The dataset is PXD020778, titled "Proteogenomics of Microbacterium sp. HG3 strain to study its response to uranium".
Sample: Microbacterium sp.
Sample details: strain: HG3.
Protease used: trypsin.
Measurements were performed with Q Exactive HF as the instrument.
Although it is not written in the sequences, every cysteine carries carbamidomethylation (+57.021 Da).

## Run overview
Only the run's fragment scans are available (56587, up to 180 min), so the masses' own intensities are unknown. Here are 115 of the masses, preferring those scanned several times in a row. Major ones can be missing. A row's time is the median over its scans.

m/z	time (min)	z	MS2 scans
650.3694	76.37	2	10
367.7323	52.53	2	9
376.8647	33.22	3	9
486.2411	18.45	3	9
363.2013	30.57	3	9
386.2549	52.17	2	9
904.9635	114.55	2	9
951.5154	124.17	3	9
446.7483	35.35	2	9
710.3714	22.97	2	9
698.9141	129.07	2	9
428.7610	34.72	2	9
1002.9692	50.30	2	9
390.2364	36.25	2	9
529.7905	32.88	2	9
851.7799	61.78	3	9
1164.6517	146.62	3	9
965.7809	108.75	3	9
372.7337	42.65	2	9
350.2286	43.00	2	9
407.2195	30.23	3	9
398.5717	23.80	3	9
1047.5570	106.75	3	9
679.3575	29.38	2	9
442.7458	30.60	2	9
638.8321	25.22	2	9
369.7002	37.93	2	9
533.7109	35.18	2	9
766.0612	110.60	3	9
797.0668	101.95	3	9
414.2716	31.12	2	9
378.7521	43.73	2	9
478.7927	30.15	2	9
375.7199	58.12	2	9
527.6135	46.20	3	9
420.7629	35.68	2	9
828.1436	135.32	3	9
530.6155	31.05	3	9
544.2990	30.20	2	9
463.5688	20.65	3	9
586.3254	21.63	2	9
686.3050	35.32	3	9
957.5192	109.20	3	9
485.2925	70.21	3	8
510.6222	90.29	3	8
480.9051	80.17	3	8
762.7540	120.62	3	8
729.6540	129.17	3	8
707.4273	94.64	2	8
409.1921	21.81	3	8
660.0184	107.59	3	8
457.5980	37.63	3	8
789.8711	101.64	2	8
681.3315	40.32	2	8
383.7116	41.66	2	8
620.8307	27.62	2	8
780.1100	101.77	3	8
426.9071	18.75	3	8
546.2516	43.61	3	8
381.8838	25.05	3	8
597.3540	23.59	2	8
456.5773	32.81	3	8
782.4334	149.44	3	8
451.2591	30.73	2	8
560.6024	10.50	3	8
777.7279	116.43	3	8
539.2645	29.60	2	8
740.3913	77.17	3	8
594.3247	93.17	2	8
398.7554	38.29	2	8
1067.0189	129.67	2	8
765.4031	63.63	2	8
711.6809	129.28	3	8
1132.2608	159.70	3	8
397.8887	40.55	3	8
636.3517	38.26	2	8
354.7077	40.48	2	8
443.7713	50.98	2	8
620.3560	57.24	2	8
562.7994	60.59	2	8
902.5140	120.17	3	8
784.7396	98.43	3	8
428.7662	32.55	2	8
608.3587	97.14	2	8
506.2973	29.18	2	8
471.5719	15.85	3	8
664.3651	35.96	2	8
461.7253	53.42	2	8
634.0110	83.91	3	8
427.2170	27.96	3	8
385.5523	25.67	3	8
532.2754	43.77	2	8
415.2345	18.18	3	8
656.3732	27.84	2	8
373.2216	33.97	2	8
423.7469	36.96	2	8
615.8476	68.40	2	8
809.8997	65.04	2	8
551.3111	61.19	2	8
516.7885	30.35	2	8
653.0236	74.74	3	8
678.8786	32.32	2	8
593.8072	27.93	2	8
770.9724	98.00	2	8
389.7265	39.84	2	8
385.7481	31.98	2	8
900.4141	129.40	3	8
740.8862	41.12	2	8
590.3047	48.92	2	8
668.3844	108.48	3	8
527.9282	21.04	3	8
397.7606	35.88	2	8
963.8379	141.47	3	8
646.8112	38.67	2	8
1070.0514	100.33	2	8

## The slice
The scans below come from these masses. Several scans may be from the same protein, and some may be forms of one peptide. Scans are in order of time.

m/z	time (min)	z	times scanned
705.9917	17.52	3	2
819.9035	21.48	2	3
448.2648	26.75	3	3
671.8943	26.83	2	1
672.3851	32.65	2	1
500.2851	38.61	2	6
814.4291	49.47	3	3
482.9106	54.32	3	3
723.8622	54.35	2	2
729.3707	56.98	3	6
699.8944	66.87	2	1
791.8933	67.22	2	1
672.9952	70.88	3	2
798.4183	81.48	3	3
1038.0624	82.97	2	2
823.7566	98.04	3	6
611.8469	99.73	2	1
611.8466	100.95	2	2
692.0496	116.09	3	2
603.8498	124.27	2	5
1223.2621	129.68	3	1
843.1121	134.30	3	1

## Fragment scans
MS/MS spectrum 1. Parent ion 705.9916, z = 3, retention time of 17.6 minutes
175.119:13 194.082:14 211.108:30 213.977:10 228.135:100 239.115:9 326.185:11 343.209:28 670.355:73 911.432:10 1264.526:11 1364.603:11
Candidate peptides:
* VQASGATHTADDYEPTEPAR 90%
Assignments:
175.12: y1
343.21: y3
670.36: y6
1364.60: y12
228.14: b2
326.19: y3-NH3
211.11: b2-NH3
239.12: int(TH)

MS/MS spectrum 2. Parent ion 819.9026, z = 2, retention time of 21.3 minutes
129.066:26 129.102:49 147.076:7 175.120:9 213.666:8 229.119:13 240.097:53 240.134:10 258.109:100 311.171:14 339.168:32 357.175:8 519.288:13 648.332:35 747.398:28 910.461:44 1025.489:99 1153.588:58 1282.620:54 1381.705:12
Candidate peptides:
* EQVEKDYVESTGVR 99%
Protein: Glutamine-hydrolyzing GMP synthase (guaA, A0ACD4B9A3, Microbacterium maritypicum)
Assignments:
175.12: y1
519.29: y5
648.33: y6
747.40: y7
910.46: y8
1025.49: y9
1153.59: y10
1282.62: y11
1381.71: y12
258.11: b2
357.18: b3
240.10: b2-H2O
339.17: b3-H2O
229.12: int(VE)

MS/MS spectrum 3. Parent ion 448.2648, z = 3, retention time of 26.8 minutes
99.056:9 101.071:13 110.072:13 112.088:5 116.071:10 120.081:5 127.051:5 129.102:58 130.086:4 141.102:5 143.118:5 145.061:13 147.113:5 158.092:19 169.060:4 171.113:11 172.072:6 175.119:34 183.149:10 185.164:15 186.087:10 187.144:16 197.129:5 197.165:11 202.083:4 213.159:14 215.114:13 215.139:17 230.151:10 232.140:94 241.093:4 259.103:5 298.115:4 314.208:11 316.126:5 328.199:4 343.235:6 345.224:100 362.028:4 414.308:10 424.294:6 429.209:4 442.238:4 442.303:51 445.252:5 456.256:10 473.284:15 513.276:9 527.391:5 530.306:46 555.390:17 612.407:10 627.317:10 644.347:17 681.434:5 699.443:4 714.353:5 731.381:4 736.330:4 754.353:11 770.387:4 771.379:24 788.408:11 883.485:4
Candidate peptides:
* KTLVLGSNGQLGR 99%
Assignments:
175.12: y1
232.14: y2
345.22: y3
473.28: y4
530.31: y5
644.35: y6
731.38: y7
788.41: y8
230.15: b2
343.24: b3
442.30: b4
555.39: b5
612.41: b6
699.44: b7
158.09: y1-NH3
215.11: y2-NH3
328.20: y3-NH3
456.26: y4-NH3
513.28: y5-NH3
627.32: y6-NH3
714.35: y7-NH3
770.39: y8-H2O
771.38: y8-NH3
883.49: y9-H2O
442.24: y9-H2O^2+
424.29: b4-H2O
681.43: b7-H2O
414.31: a4
527.39: a5
127.05: int(GS-H2O)
143.12: int(LG-CO)
145.06: int(GS)
171.11: int(LG)
172.07: int(NG)
185.16: int(LV-CO)
186.09: int(GQ)
187.14: int(TL-CO)
197.13: int(TL-H2O)
202.08: int(SN)
213.16: int(LV)
215.14: int(TL)
241.09: int(GSN-H2O)
259.10: int(GSN)
314.21: int(TLV)
316.13: int(GSNG)
101.07: immonium Q
112.09: immonium R-NH3

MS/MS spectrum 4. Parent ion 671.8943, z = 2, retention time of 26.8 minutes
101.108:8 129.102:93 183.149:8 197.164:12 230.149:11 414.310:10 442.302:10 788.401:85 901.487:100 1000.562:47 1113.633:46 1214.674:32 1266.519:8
The same neutral mass as scan 3, at another charge and at about the same time. Shared peaks include scan 3's b2, b4 and y8.
Candidate peptides:
* KTLVLGSNGQLGR 90%
Assignments:
788.40: y8
901.49: y9
1000.56: y10
1113.63: y11
1214.67: y12
230.15: b2
442.30: b4
101.11: a1
414.31: a4

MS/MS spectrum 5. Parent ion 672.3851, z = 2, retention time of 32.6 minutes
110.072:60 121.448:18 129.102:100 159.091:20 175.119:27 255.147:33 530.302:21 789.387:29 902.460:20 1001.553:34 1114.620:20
Against scan 4, this peptide measures about 0.98 Da heavier. Shifted by that mass: that scan's y8 to 789.39, y9 to 902.46, y10 to 1001.55, y11 to 1114.62.
Candidate peptides:
* KTLVLGSN[Deamidated]GQLGR 95%
Assignments:
175.12: y1
530.30: y5
789.39: y8
902.46: y9
1001.55: y10
1114.62: y11

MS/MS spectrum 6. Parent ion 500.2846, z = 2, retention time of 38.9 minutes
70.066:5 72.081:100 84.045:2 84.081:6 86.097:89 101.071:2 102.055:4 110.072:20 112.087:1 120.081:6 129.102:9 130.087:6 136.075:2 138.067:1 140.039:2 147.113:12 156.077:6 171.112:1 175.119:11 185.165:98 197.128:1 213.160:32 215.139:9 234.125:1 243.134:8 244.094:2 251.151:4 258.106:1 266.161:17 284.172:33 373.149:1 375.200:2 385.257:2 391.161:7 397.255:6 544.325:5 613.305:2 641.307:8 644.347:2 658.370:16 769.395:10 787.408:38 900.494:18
Candidate peptides:
* VLENFLHK 50%
* VIENFLHK 50%
Protein: Glutamine-hydrolyzing GMP synthase (guaA, A0ACD4B9A3, Microbacterium maritypicum)
Assignments (first sequence):
147.11: y1
284.17: y2
397.26: y3
544.33: y4
658.37: y5
787.41: y6
900.49: y7
213.16: b2
129.10: y1-H2O
130.09: y1-NH3
266.16: y2-H2O
769.40: y6-H2O
185.17: a2
215.14: int(LE-CO)
243.13: int(LE)
244.09: int(EN)
251.15: int(LH)
373.15: int(ENF-H2O)
375.20: int(NFL)
391.16: int(ENF)
72.08: immonium V
84.05: immonium E-H2O
84.08: immonium K-NH3
86.10: immonium L/I
102.06: immonium E
110.07: immonium H
120.08: immonium F

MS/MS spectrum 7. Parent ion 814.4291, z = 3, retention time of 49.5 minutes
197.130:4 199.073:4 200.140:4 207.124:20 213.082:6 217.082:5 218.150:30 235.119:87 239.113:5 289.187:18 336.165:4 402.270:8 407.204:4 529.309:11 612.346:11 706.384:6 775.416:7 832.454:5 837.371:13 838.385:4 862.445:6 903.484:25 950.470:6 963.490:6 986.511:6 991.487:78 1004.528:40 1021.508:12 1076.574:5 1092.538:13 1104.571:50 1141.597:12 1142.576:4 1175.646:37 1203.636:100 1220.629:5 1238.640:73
Candidate peptides:
* VREAGVYSEIVPHTATAEEIAAK 99%
Protein: Glutamine-hydrolyzing GMP synthase (guaA, A0ACD4B9A3, Microbacterium maritypicum)
Assignments:
218.15: y2
289.19: y3
402.27: y4
832.45: y8
903.48: y9
1004.53: y10
1141.60: y11
1238.64: y12
612.35: b6
775.42: b7
862.45: b8
991.49: b9
1104.57: b10
1203.64: b11
200.14: y2-H2O
986.51: y10-H2O
1220.63: y12-H2O
963.49: a9
1076.57: a10
1175.65: a11
197.13: int(VP)
199.07: int(SE-H2O)
207.12: int(PH-CO)
217.08: int(SE)
235.12: int(PH)
239.11: int(HT)
336.17: int(PHT)
407.20: int(PHTA)

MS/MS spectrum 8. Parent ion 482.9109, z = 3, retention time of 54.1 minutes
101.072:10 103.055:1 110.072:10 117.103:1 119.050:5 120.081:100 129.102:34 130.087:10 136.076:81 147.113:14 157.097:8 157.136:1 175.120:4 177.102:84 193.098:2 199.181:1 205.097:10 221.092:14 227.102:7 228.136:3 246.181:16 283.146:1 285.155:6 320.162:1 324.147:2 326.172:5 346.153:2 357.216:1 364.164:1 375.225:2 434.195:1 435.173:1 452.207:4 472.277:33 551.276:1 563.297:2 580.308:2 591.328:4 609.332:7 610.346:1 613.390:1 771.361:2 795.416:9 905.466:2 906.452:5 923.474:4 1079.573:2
Candidate peptides:
* GFYGVQWHPEVK 99%
Protein: Glutamine-hydrolyzing GMP synthase (guaA, A0ACD4B9A3, Microbacterium maritypicum)
Assignments:
147.11: y1
246.18: y2
375.23: y3
472.28: y4
609.33: y5
795.42: y6
923.47: y7
1079.57: y9
205.10: b2
129.10: y1-H2O
130.09: y1-NH3
357.22: y3-H2O
591.33: y5-H2O
905.47: y7-H2O
906.45: y7-NH3
177.10: a2
157.10: int(GV)
193.10: int(YG-CO)
221.09: int(YG)
227.10: int(PE)
228.14: int(VQ)
285.16: int(GVQ)
320.16: int(YGV)
324.15: int(WH)
326.17: int(PEV)
346.15: int(HPE-H2O)
364.16: int(HPE)
452.21: int(QWH)
551.28: int(VQWH)
101.07: immonium Q
110.07: immonium H
120.08: immonium F
136.08: immonium Y

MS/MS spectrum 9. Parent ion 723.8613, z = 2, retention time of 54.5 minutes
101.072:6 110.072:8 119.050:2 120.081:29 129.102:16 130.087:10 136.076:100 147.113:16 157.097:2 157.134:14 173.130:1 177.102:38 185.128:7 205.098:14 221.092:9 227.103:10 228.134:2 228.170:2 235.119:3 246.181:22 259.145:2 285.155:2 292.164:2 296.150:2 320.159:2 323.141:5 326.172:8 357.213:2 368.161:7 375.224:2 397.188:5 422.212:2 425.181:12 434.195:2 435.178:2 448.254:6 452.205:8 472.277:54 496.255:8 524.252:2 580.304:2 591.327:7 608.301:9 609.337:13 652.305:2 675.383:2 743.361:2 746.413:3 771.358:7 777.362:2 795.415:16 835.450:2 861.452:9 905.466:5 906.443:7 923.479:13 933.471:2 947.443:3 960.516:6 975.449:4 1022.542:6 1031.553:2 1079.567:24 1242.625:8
Same neutral mass as scan 8, at another charge and at about the same time. The peaks in common include that scan's y1, y2, y3, y4, y5, y6, y7 and y9.
Candidate peptides:
* GFYGVQWHPEVK 99%
Protein: Glutamine-hydrolyzing GMP synthase (guaA, A0ACD4B9A3, Microbacterium maritypicum)
Assignments:
147.11: y1
246.18: y2
375.22: y3
472.28: y4
609.34: y5
795.42: y6
923.48: y7
1022.54: y8
1079.57: y9
1242.63: y10
205.10: b2
368.16: b3
425.18: b4
524.25: b5
652.31: b6
975.45: b8
129.10: y1-H2O
130.09: y1-NH3
228.17: y2-H2O
357.21: y3-H2O
591.33: y5-H2O
905.47: y7-H2O
906.44: y7-NH3
177.10: a2
397.19: a4
496.26: a5
157.10: int(GV)
221.09: int(YG)
227.10: int(PE)
228.13: int(VQ)
235.12: int(HP)
285.16: int(GVQ)
320.16: int(YGV)
326.17: int(PEV)
452.21: int(QWH)
101.07: immonium Q
110.07: immonium H
120.08: immonium F
136.08: immonium Y

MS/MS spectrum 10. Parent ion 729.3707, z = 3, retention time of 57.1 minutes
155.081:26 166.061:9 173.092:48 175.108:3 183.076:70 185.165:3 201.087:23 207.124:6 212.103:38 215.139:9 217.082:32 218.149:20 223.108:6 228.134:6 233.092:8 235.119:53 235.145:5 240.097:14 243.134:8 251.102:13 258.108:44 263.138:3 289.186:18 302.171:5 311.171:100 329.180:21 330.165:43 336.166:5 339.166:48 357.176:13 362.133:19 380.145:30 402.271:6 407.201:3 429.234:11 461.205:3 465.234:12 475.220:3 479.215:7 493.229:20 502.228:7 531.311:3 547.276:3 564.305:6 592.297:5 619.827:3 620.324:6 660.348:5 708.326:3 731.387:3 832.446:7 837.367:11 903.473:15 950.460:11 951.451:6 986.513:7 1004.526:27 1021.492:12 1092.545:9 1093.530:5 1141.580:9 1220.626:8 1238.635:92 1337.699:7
Compared with scan 7, this peptide measures about 255.18 Da lighter. The peaks in common include that scan's y2, y3, y4, y8, y9, y10, y11 and y12. Shifted by that mass: that scan's b6 to 357.18 (b4 here).
Candidate peptides:
* EAGVYSEIVPHTATAEEIAAK 99%
Protein: Glutamine-hydrolyzing GMP synthase (guaA, A0ACD4B9A3, Microbacterium maritypicum)
Assignments:
218.15: y2
289.19: y3
402.27: y4
531.31: y5
660.35: y6
731.39: y7
832.45: y8
903.47: y9
1004.53: y10
1141.58: y11
1238.64: y12
619.83: y12^2+
1337.70: y13
201.09: b2
258.11: b3
357.18: b4
986.51: y10-H2O
1220.63: y12-H2O
183.08: b2-H2O
240.10: b3-H2O
339.17: b4-H2O
502.23: b5-H2O
173.09: a2
329.18: a4
207.12: int(PH-CO)
215.14: int(EI-CO)
217.08: int(SE)
223.11: int(YS-CO)
228.13: int(AGV)
233.09: int(YS-H2O)
235.12: int(PH)
235.15: int(VY-CO)
243.13: int(EI)
251.10: int(YS)
263.14: int(VY)
330.17: int(SEI)
336.17: int(PHT)
362.13: int(YSE-H2O)
380.15: int(YSE)
407.20: int(PHTA)
429.23: int(SEIV)
479.22: int(VYSE)
493.23: int(YSEI)

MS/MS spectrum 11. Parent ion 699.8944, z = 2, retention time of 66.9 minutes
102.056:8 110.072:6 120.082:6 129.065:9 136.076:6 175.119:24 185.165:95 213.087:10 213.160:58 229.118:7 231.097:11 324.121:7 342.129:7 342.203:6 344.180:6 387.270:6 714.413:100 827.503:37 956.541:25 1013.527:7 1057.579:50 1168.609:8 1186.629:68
Candidate peptides:
* IVETELPTEVLR 99%
Assignments:
175.12: y1
387.27: y3
714.41: y6
827.50: y7
956.54: y8
1057.58: y9
1186.63: y10
213.16: b2
342.20: b3
1168.61: y10-H2O
185.17: a2
213.09: int(ET-H2O)
229.12: int(VE)
231.10: int(ET)
344.18: int(TEL)
102.06: immonium E

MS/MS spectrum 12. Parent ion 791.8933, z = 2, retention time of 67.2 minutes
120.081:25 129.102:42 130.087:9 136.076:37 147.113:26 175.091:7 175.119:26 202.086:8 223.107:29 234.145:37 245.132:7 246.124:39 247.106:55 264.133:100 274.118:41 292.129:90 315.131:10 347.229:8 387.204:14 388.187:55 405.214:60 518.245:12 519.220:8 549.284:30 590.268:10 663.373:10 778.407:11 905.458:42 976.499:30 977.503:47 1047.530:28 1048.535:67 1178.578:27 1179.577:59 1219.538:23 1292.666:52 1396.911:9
Candidate peptides:
* QYIMAAGADLSDISK 99%
Assignments:
147.11: y1
234.15: y2
347.23: y3
549.28: y5
905.46: y9
976.50: y10
1047.53: y11
1178.58: y12
292.13: b2
405.21: b3
129.10: y1-H2O
130.09: y1-NH3
274.12: b2-H2O
387.20: b3-H2O
388.19: b3-NH3
518.25: b4-H2O
590.27: b5-NH3
1219.54: b12-NH3
264.13: a2
245.13: int(IM)
315.13: int(AGAD)
136.08: immonium Y

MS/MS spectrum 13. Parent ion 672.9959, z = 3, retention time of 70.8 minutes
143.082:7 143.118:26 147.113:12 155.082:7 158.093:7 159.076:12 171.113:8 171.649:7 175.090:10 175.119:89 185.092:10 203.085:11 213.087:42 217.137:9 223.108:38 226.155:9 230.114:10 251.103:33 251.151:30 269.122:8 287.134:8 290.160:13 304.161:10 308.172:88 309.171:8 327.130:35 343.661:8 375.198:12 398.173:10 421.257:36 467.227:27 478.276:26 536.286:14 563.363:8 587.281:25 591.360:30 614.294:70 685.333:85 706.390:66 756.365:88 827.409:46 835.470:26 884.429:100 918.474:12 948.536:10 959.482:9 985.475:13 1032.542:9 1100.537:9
Candidate peptides:
* GLHLGIDPDNTGAAAFYER 99%
Assignments:
175.12: y1
304.16: y2
467.23: y3
614.29: y4
685.33: y5
756.37: y6
827.41: y7
884.43: y8
985.48: y9
171.11: b2
308.17: b3
421.26: b4
478.28: b5
591.36: b6
706.39: b7
918.47: b9
158.09: y1-NH3
287.13: y2-NH3
290.16: b3-H2O
587.28: b12-NH3^2+
143.12: a2
563.36: a6
143.08: int(AA)
159.08: int(TG)
185.09: int(DP-CO)
213.09: int(DP)
230.11: int(TGA)
251.15: int(LH)
327.13: int(PDN)

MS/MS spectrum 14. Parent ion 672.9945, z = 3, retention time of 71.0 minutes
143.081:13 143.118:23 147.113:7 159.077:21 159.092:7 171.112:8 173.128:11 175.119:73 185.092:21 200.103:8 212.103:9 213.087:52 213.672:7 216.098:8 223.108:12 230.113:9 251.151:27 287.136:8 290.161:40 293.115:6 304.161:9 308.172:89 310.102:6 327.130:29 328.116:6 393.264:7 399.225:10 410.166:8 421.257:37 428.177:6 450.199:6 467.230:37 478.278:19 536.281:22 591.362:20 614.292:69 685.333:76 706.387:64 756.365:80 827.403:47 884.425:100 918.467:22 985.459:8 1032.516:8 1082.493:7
Same precursor as scan 13 and at about the same time. The peaks in common include that scan's y2, y3, y4, y5, y6, y7, y8 and y9.
Candidate peptides:
* GLHLGIDPDNTGAAAFYER 99%
Assignments:
175.12: y1
304.16: y2
467.23: y3
614.29: y4
685.33: y5
756.37: y6
827.40: y7
884.43: y8
985.46: y9
171.11: b2
308.17: b3
421.26: b4
478.28: b5
591.36: b6
706.39: b7
918.47: b9
1032.52: b10
287.14: y2-NH3
450.20: y3-NH3
1082.49: y10-NH3
290.16: b3-H2O
143.12: a2
393.26: a4
143.08: int(AA)
159.08: int(TG)
185.09: int(DP-CO)
200.10: int(GAA)
212.10: int(TGA-H2O)
213.09: int(DP)
216.10: int(NT)
230.11: int(TGA)
251.15: int(LH)
293.12: int(YE)
327.13: int(PDN)
328.12: int(DPD)
399.23: int(LGID)
428.18: int(PDNT)

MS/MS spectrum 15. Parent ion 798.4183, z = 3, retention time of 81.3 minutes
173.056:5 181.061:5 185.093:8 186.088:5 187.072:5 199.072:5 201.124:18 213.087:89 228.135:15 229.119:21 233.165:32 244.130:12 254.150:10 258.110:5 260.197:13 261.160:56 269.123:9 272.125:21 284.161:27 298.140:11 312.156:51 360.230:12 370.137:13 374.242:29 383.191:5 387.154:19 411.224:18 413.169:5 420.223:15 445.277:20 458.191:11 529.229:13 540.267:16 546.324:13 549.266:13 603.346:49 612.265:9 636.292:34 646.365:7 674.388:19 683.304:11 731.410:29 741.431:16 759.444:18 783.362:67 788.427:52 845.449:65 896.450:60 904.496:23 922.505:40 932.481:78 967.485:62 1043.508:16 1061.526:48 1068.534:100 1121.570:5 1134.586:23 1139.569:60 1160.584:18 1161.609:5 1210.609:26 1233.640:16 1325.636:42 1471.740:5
Candidate peptides:
* FLVQGTLYPDVVESGGGAGTANIK 99%
Protein: Glutamine-hydrolyzing GMP synthase (guaA, A0ACD4B9A3, Microbacterium maritypicum)
Assignments:
260.20: y2
374.24: y3
445.28: y4
546.32: y5
603.35: y6
674.39: y7
731.41: y8
788.43: y9
845.45: y10
932.48: y11
1061.53: y12
1160.58: y13
1471.74: y16
261.16: b2
360.23: b3
646.37: b6
759.44: b7
922.51: b8
1134.59: b10
1233.64: b11
1043.51: y12-H2O
741.43: b7-H2O
904.50: b8-H2O
233.17: a2
185.09: int(PD-CO)
186.09: int(QG)
201.12: int(VE-CO)
213.09: int(PD)
228.14: int(VQ)
229.12: int(VE)
312.16: int(PDV)
411.22: int(PDVV)
540.27: int(PDVVE)
Likely interfering peptide: DGVDAATALFSESTGR/2 at m/z 798.88, with b2 173.06, b3 272.13, b4 387.15, y4 420.22, b5 458.19, b6 529.23, y5 549.27, y6 636.29, y7 783.36, y8 896.45, y9 967.49, y10 1068.53, y11 1139.57, y12 1210.61, y13 1325.64

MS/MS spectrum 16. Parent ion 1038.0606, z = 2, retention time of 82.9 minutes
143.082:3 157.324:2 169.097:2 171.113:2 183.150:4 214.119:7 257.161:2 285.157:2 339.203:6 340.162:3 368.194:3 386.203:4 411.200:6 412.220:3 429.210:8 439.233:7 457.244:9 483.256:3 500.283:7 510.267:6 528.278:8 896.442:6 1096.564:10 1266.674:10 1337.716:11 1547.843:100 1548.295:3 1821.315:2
Candidate peptides:
* AAAASGVPIAGLTVSEATIYGR 90%
Assignments:
896.44: y8
1096.56: y10
1266.67: y12
1337.72: y13
1547.84: y15
143.08: b2
214.12: b3
285.16: b4
429.21: b6
528.28: b7
411.20: b6-H2O
510.27: b7-H2O
257.16: a4
500.28: a7
171.11: int(GL)
339.20: int(PIAG)

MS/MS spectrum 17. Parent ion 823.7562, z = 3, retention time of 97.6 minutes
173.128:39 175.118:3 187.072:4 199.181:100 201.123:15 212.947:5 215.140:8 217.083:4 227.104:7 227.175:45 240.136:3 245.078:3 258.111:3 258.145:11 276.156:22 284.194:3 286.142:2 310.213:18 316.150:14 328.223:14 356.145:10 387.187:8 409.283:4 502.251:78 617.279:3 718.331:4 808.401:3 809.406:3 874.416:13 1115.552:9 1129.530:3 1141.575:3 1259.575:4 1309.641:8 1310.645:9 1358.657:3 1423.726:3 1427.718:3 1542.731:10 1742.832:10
Candidate peptides:
* LITVDAADTFLGHLQGVTDPEEK 90%
Protein: a variant or close relative of Glutamine-hydrolyzing GMP synthase (guaA, A0ACD4B9A3, Microbacterium maritypicum)
Assignments:
276.16: y2
502.25: y4
617.28: y5
718.33: y6
874.42: y8
1115.55: y10
1309.64: y12
227.18: b2
328.22: b3
258.15: y2-H2O
387.19: y3-H2O
310.21: b3-H2O
409.28: b4-H2O
199.18: a2
173.13: int(TV-CO)
187.07: int(DA)
201.12: int(TV)
215.14: int(IT)
217.08: int(DT)
227.10: int(PE)
258.11: int(DAA)
286.14: int(VDA)
316.15: int(TVD)
356.15: int(PEE)
1310.65: y12 13C

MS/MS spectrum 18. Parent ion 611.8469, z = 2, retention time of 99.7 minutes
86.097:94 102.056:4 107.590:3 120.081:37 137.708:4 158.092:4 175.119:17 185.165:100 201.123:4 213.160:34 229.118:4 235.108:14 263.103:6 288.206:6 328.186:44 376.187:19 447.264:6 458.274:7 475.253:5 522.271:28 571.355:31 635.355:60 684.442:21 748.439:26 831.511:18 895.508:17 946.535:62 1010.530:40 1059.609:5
Candidate peptides:
* VLDFILSM[Oxidation]LR 99%
Assignments:
175.12: y1
288.21: y2
522.27: y4
635.36: y5
748.44: y6
895.51: y7
1010.53: y8
213.16: b2
328.19: b3
475.25: b4
158.09: y1-NH3
458.27: y4-CH4SO
571.36: y5-CH4SO
684.44: y6-CH4SO
831.51: y7-CH4SO
946.54: y8-CH4SO
185.17: a2
447.26: a4
201.12: int(LS)
229.12: int(LD)
235.11: int(DF-CO)
263.10: int(DF)
376.19: int(LDF)
86.10: immonium L/I
120.08: immonium F

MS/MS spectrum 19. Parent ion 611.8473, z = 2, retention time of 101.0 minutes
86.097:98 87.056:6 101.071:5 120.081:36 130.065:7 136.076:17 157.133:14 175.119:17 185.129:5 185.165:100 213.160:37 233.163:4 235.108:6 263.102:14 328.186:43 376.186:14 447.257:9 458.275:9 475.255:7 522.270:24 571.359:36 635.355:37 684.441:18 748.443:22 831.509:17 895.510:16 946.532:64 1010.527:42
Same precursor as scan 18. The peaks in common include scan 18's b3, b4, y1, y4, y5, y6, y7 and y8.
Candidate peptides:
* VLDFILSM[Oxidation]LR 99%
Assignments:
175.12: y1
522.27: y4
635.36: y5
748.44: y6
895.51: y7
1010.53: y8
213.16: b2
328.19: b3
475.26: b4
458.28: y4-CH4SO
571.36: y5-CH4SO
684.44: y6-CH4SO
831.51: y7-CH4SO
946.53: y8-CH4SO
185.17: a2
447.26: a4
235.11: int(DF-CO)
263.10: int(DF)
376.19: int(LDF)
86.10: immonium L/I
120.08: immonium F

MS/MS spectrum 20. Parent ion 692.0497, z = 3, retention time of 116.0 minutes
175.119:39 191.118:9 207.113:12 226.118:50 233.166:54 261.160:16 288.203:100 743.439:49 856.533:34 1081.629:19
Candidate peptides:
* LFFAETIGNPQINILDIR 90%
Protein: Bifunctional o-acetylhomoserine/o-acetylserine sulfhydrylase (PWF71_10400, A0AAJ5SJU6, Microbacterium maritypicum)
Assignments:
175.12: y1
288.20: y2
743.44: y6
856.53: y7
1081.63: y9
261.16: b2
233.17: a2
226.12: int(PQ)

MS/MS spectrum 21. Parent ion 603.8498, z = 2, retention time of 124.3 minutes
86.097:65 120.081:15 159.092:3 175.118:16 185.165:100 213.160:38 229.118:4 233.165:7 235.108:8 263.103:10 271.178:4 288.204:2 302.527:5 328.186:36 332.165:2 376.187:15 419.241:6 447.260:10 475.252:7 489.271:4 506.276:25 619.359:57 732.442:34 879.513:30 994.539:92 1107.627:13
Relative to scan 18, this peptide measures about 15.99 Da lighter. Recurring here: that scan's b2, b3, b4, y1 and y2. Shifted by that mass: that scan's y4 to 506.28, y5 to 619.36, y6 to 732.44, y7 to 879.51, y8 to 994.54.
Candidate peptides:
* VLDFILSMLR 99%
Assignments:
175.12: y1
288.20: y2
419.24: y3
506.28: y4
619.36: y5
732.44: y6
879.51: y7
994.54: y8
1107.63: y9
213.16: b2
328.19: b3
475.25: b4
271.18: y2-NH3
185.17: a2
447.26: a4
229.12: int(LD)
235.11: int(DF-CO)
263.10: int(DF)
332.17: int(LSM)
376.19: int(LDF)
489.27: int(LDFI)
86.10: immonium L/I
120.08: immonium F

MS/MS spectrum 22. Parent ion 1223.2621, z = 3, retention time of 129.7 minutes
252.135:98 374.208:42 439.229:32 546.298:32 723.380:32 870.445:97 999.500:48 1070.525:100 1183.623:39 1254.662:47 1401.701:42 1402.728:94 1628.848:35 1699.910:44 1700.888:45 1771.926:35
Candidate peptides:
* ATPIYQTTSYVFDSADHAANLFALAEFGNIYTR 90%
Protein: Bifunctional o-acetylhomoserine/o-acetylserine sulfhydrylase (PWF71_10400, A0AAJ5SJU6, Microbacterium maritypicum)
Assignments:
439.23: y3
723.38: y6
870.45: y7
999.50: y8
1070.53: y9
1183.62: y10
1254.66: y11
1401.70: y12
1628.85: y14
1699.91: y15
546.30: b5
252.14: b3-H2O
374.21: int(PIY)

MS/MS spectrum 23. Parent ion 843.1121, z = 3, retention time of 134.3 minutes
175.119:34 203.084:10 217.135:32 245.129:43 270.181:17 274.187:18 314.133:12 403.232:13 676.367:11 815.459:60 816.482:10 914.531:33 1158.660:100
Candidate peptides:
* AMLAEAAGLDPSELPFVGELIEVR 90%
Assignments:
175.12: y1
274.19: y2
403.23: y3
815.46: y7
914.53: y8
1158.66: y10
203.08: b2
217.14: int(PF-CO)
245.13: int(PF)
314.13: int(PSE)

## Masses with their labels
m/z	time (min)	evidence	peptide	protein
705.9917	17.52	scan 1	VQASGATHTADDYEPTEPAR	-
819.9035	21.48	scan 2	EQVEKDYVESTGVR	guaA
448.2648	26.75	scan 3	KTLVLGSNGQLGR	-
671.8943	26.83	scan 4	KTLVLGSNGQLGR	-
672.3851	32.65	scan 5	KTLVLGSN[Deamidated]GQLGR	-
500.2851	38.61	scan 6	VLENFLHK (I or L uncertain)	guaA
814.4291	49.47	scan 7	VREAGVYSEIVPHTATAEEIAAK	guaA
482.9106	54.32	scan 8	GFYGVQWHPEVK	guaA
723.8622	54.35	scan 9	GFYGVQWHPEVK	guaA
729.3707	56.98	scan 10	EAGVYSEIVPHTATAEEIAAK	guaA
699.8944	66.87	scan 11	IVETELPTEVLR	-
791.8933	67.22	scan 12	QYIMAAGADLSDISK	-
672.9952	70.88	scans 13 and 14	GLHLGIDPDNTGAAAFYER	-
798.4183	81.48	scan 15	FLVQGTLYPDVVESGGGAGTANIK	guaA
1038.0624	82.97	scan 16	AAAASGVPIAGLTVSEATIYGR	-
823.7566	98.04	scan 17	LITVDAADTFLGHLQGVTDPEEK	a variant or close relative of guaA
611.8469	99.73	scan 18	VLDFILSM[Oxidation]LR	-
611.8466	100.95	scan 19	VLDFILSM[Oxidation]LR	-
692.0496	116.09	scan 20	LFFAETIGNPQINILDIR	Bifunctional o-acetylhomoserine/o-acetylserine sulfhydrylase (A0AAJ5SJU6)
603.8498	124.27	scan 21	VLDFILSMLR	-
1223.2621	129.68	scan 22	ATPIYQTTSYVFDSADHAANLFALAEFGNIYTR	Bifunctional o-acetylhomoserine/o-acetylserine sulfhydrylase (A0AAJ5SJU6)
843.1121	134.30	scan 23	AMLAEAAGLDPSELPFVGELIEVR	-

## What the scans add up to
- Scans 2, 6, 7, 8, 9, 10, 15 and 17: 7 peptides of Glutamine-hydrolyzing GMP synthase (guaA, A0ACD4B9A3, Microbacterium maritypicum) or of its close relatives.
- Scans 20 and 22: 2 peptides of Bifunctional o-acetylhomoserine/o-acetylserine sulfhydrylase (PWF71_10400, A0AAJ5SJU6, Microbacterium maritypicum). These scans cover residues 28-60 and 153-170 of its 440 residues.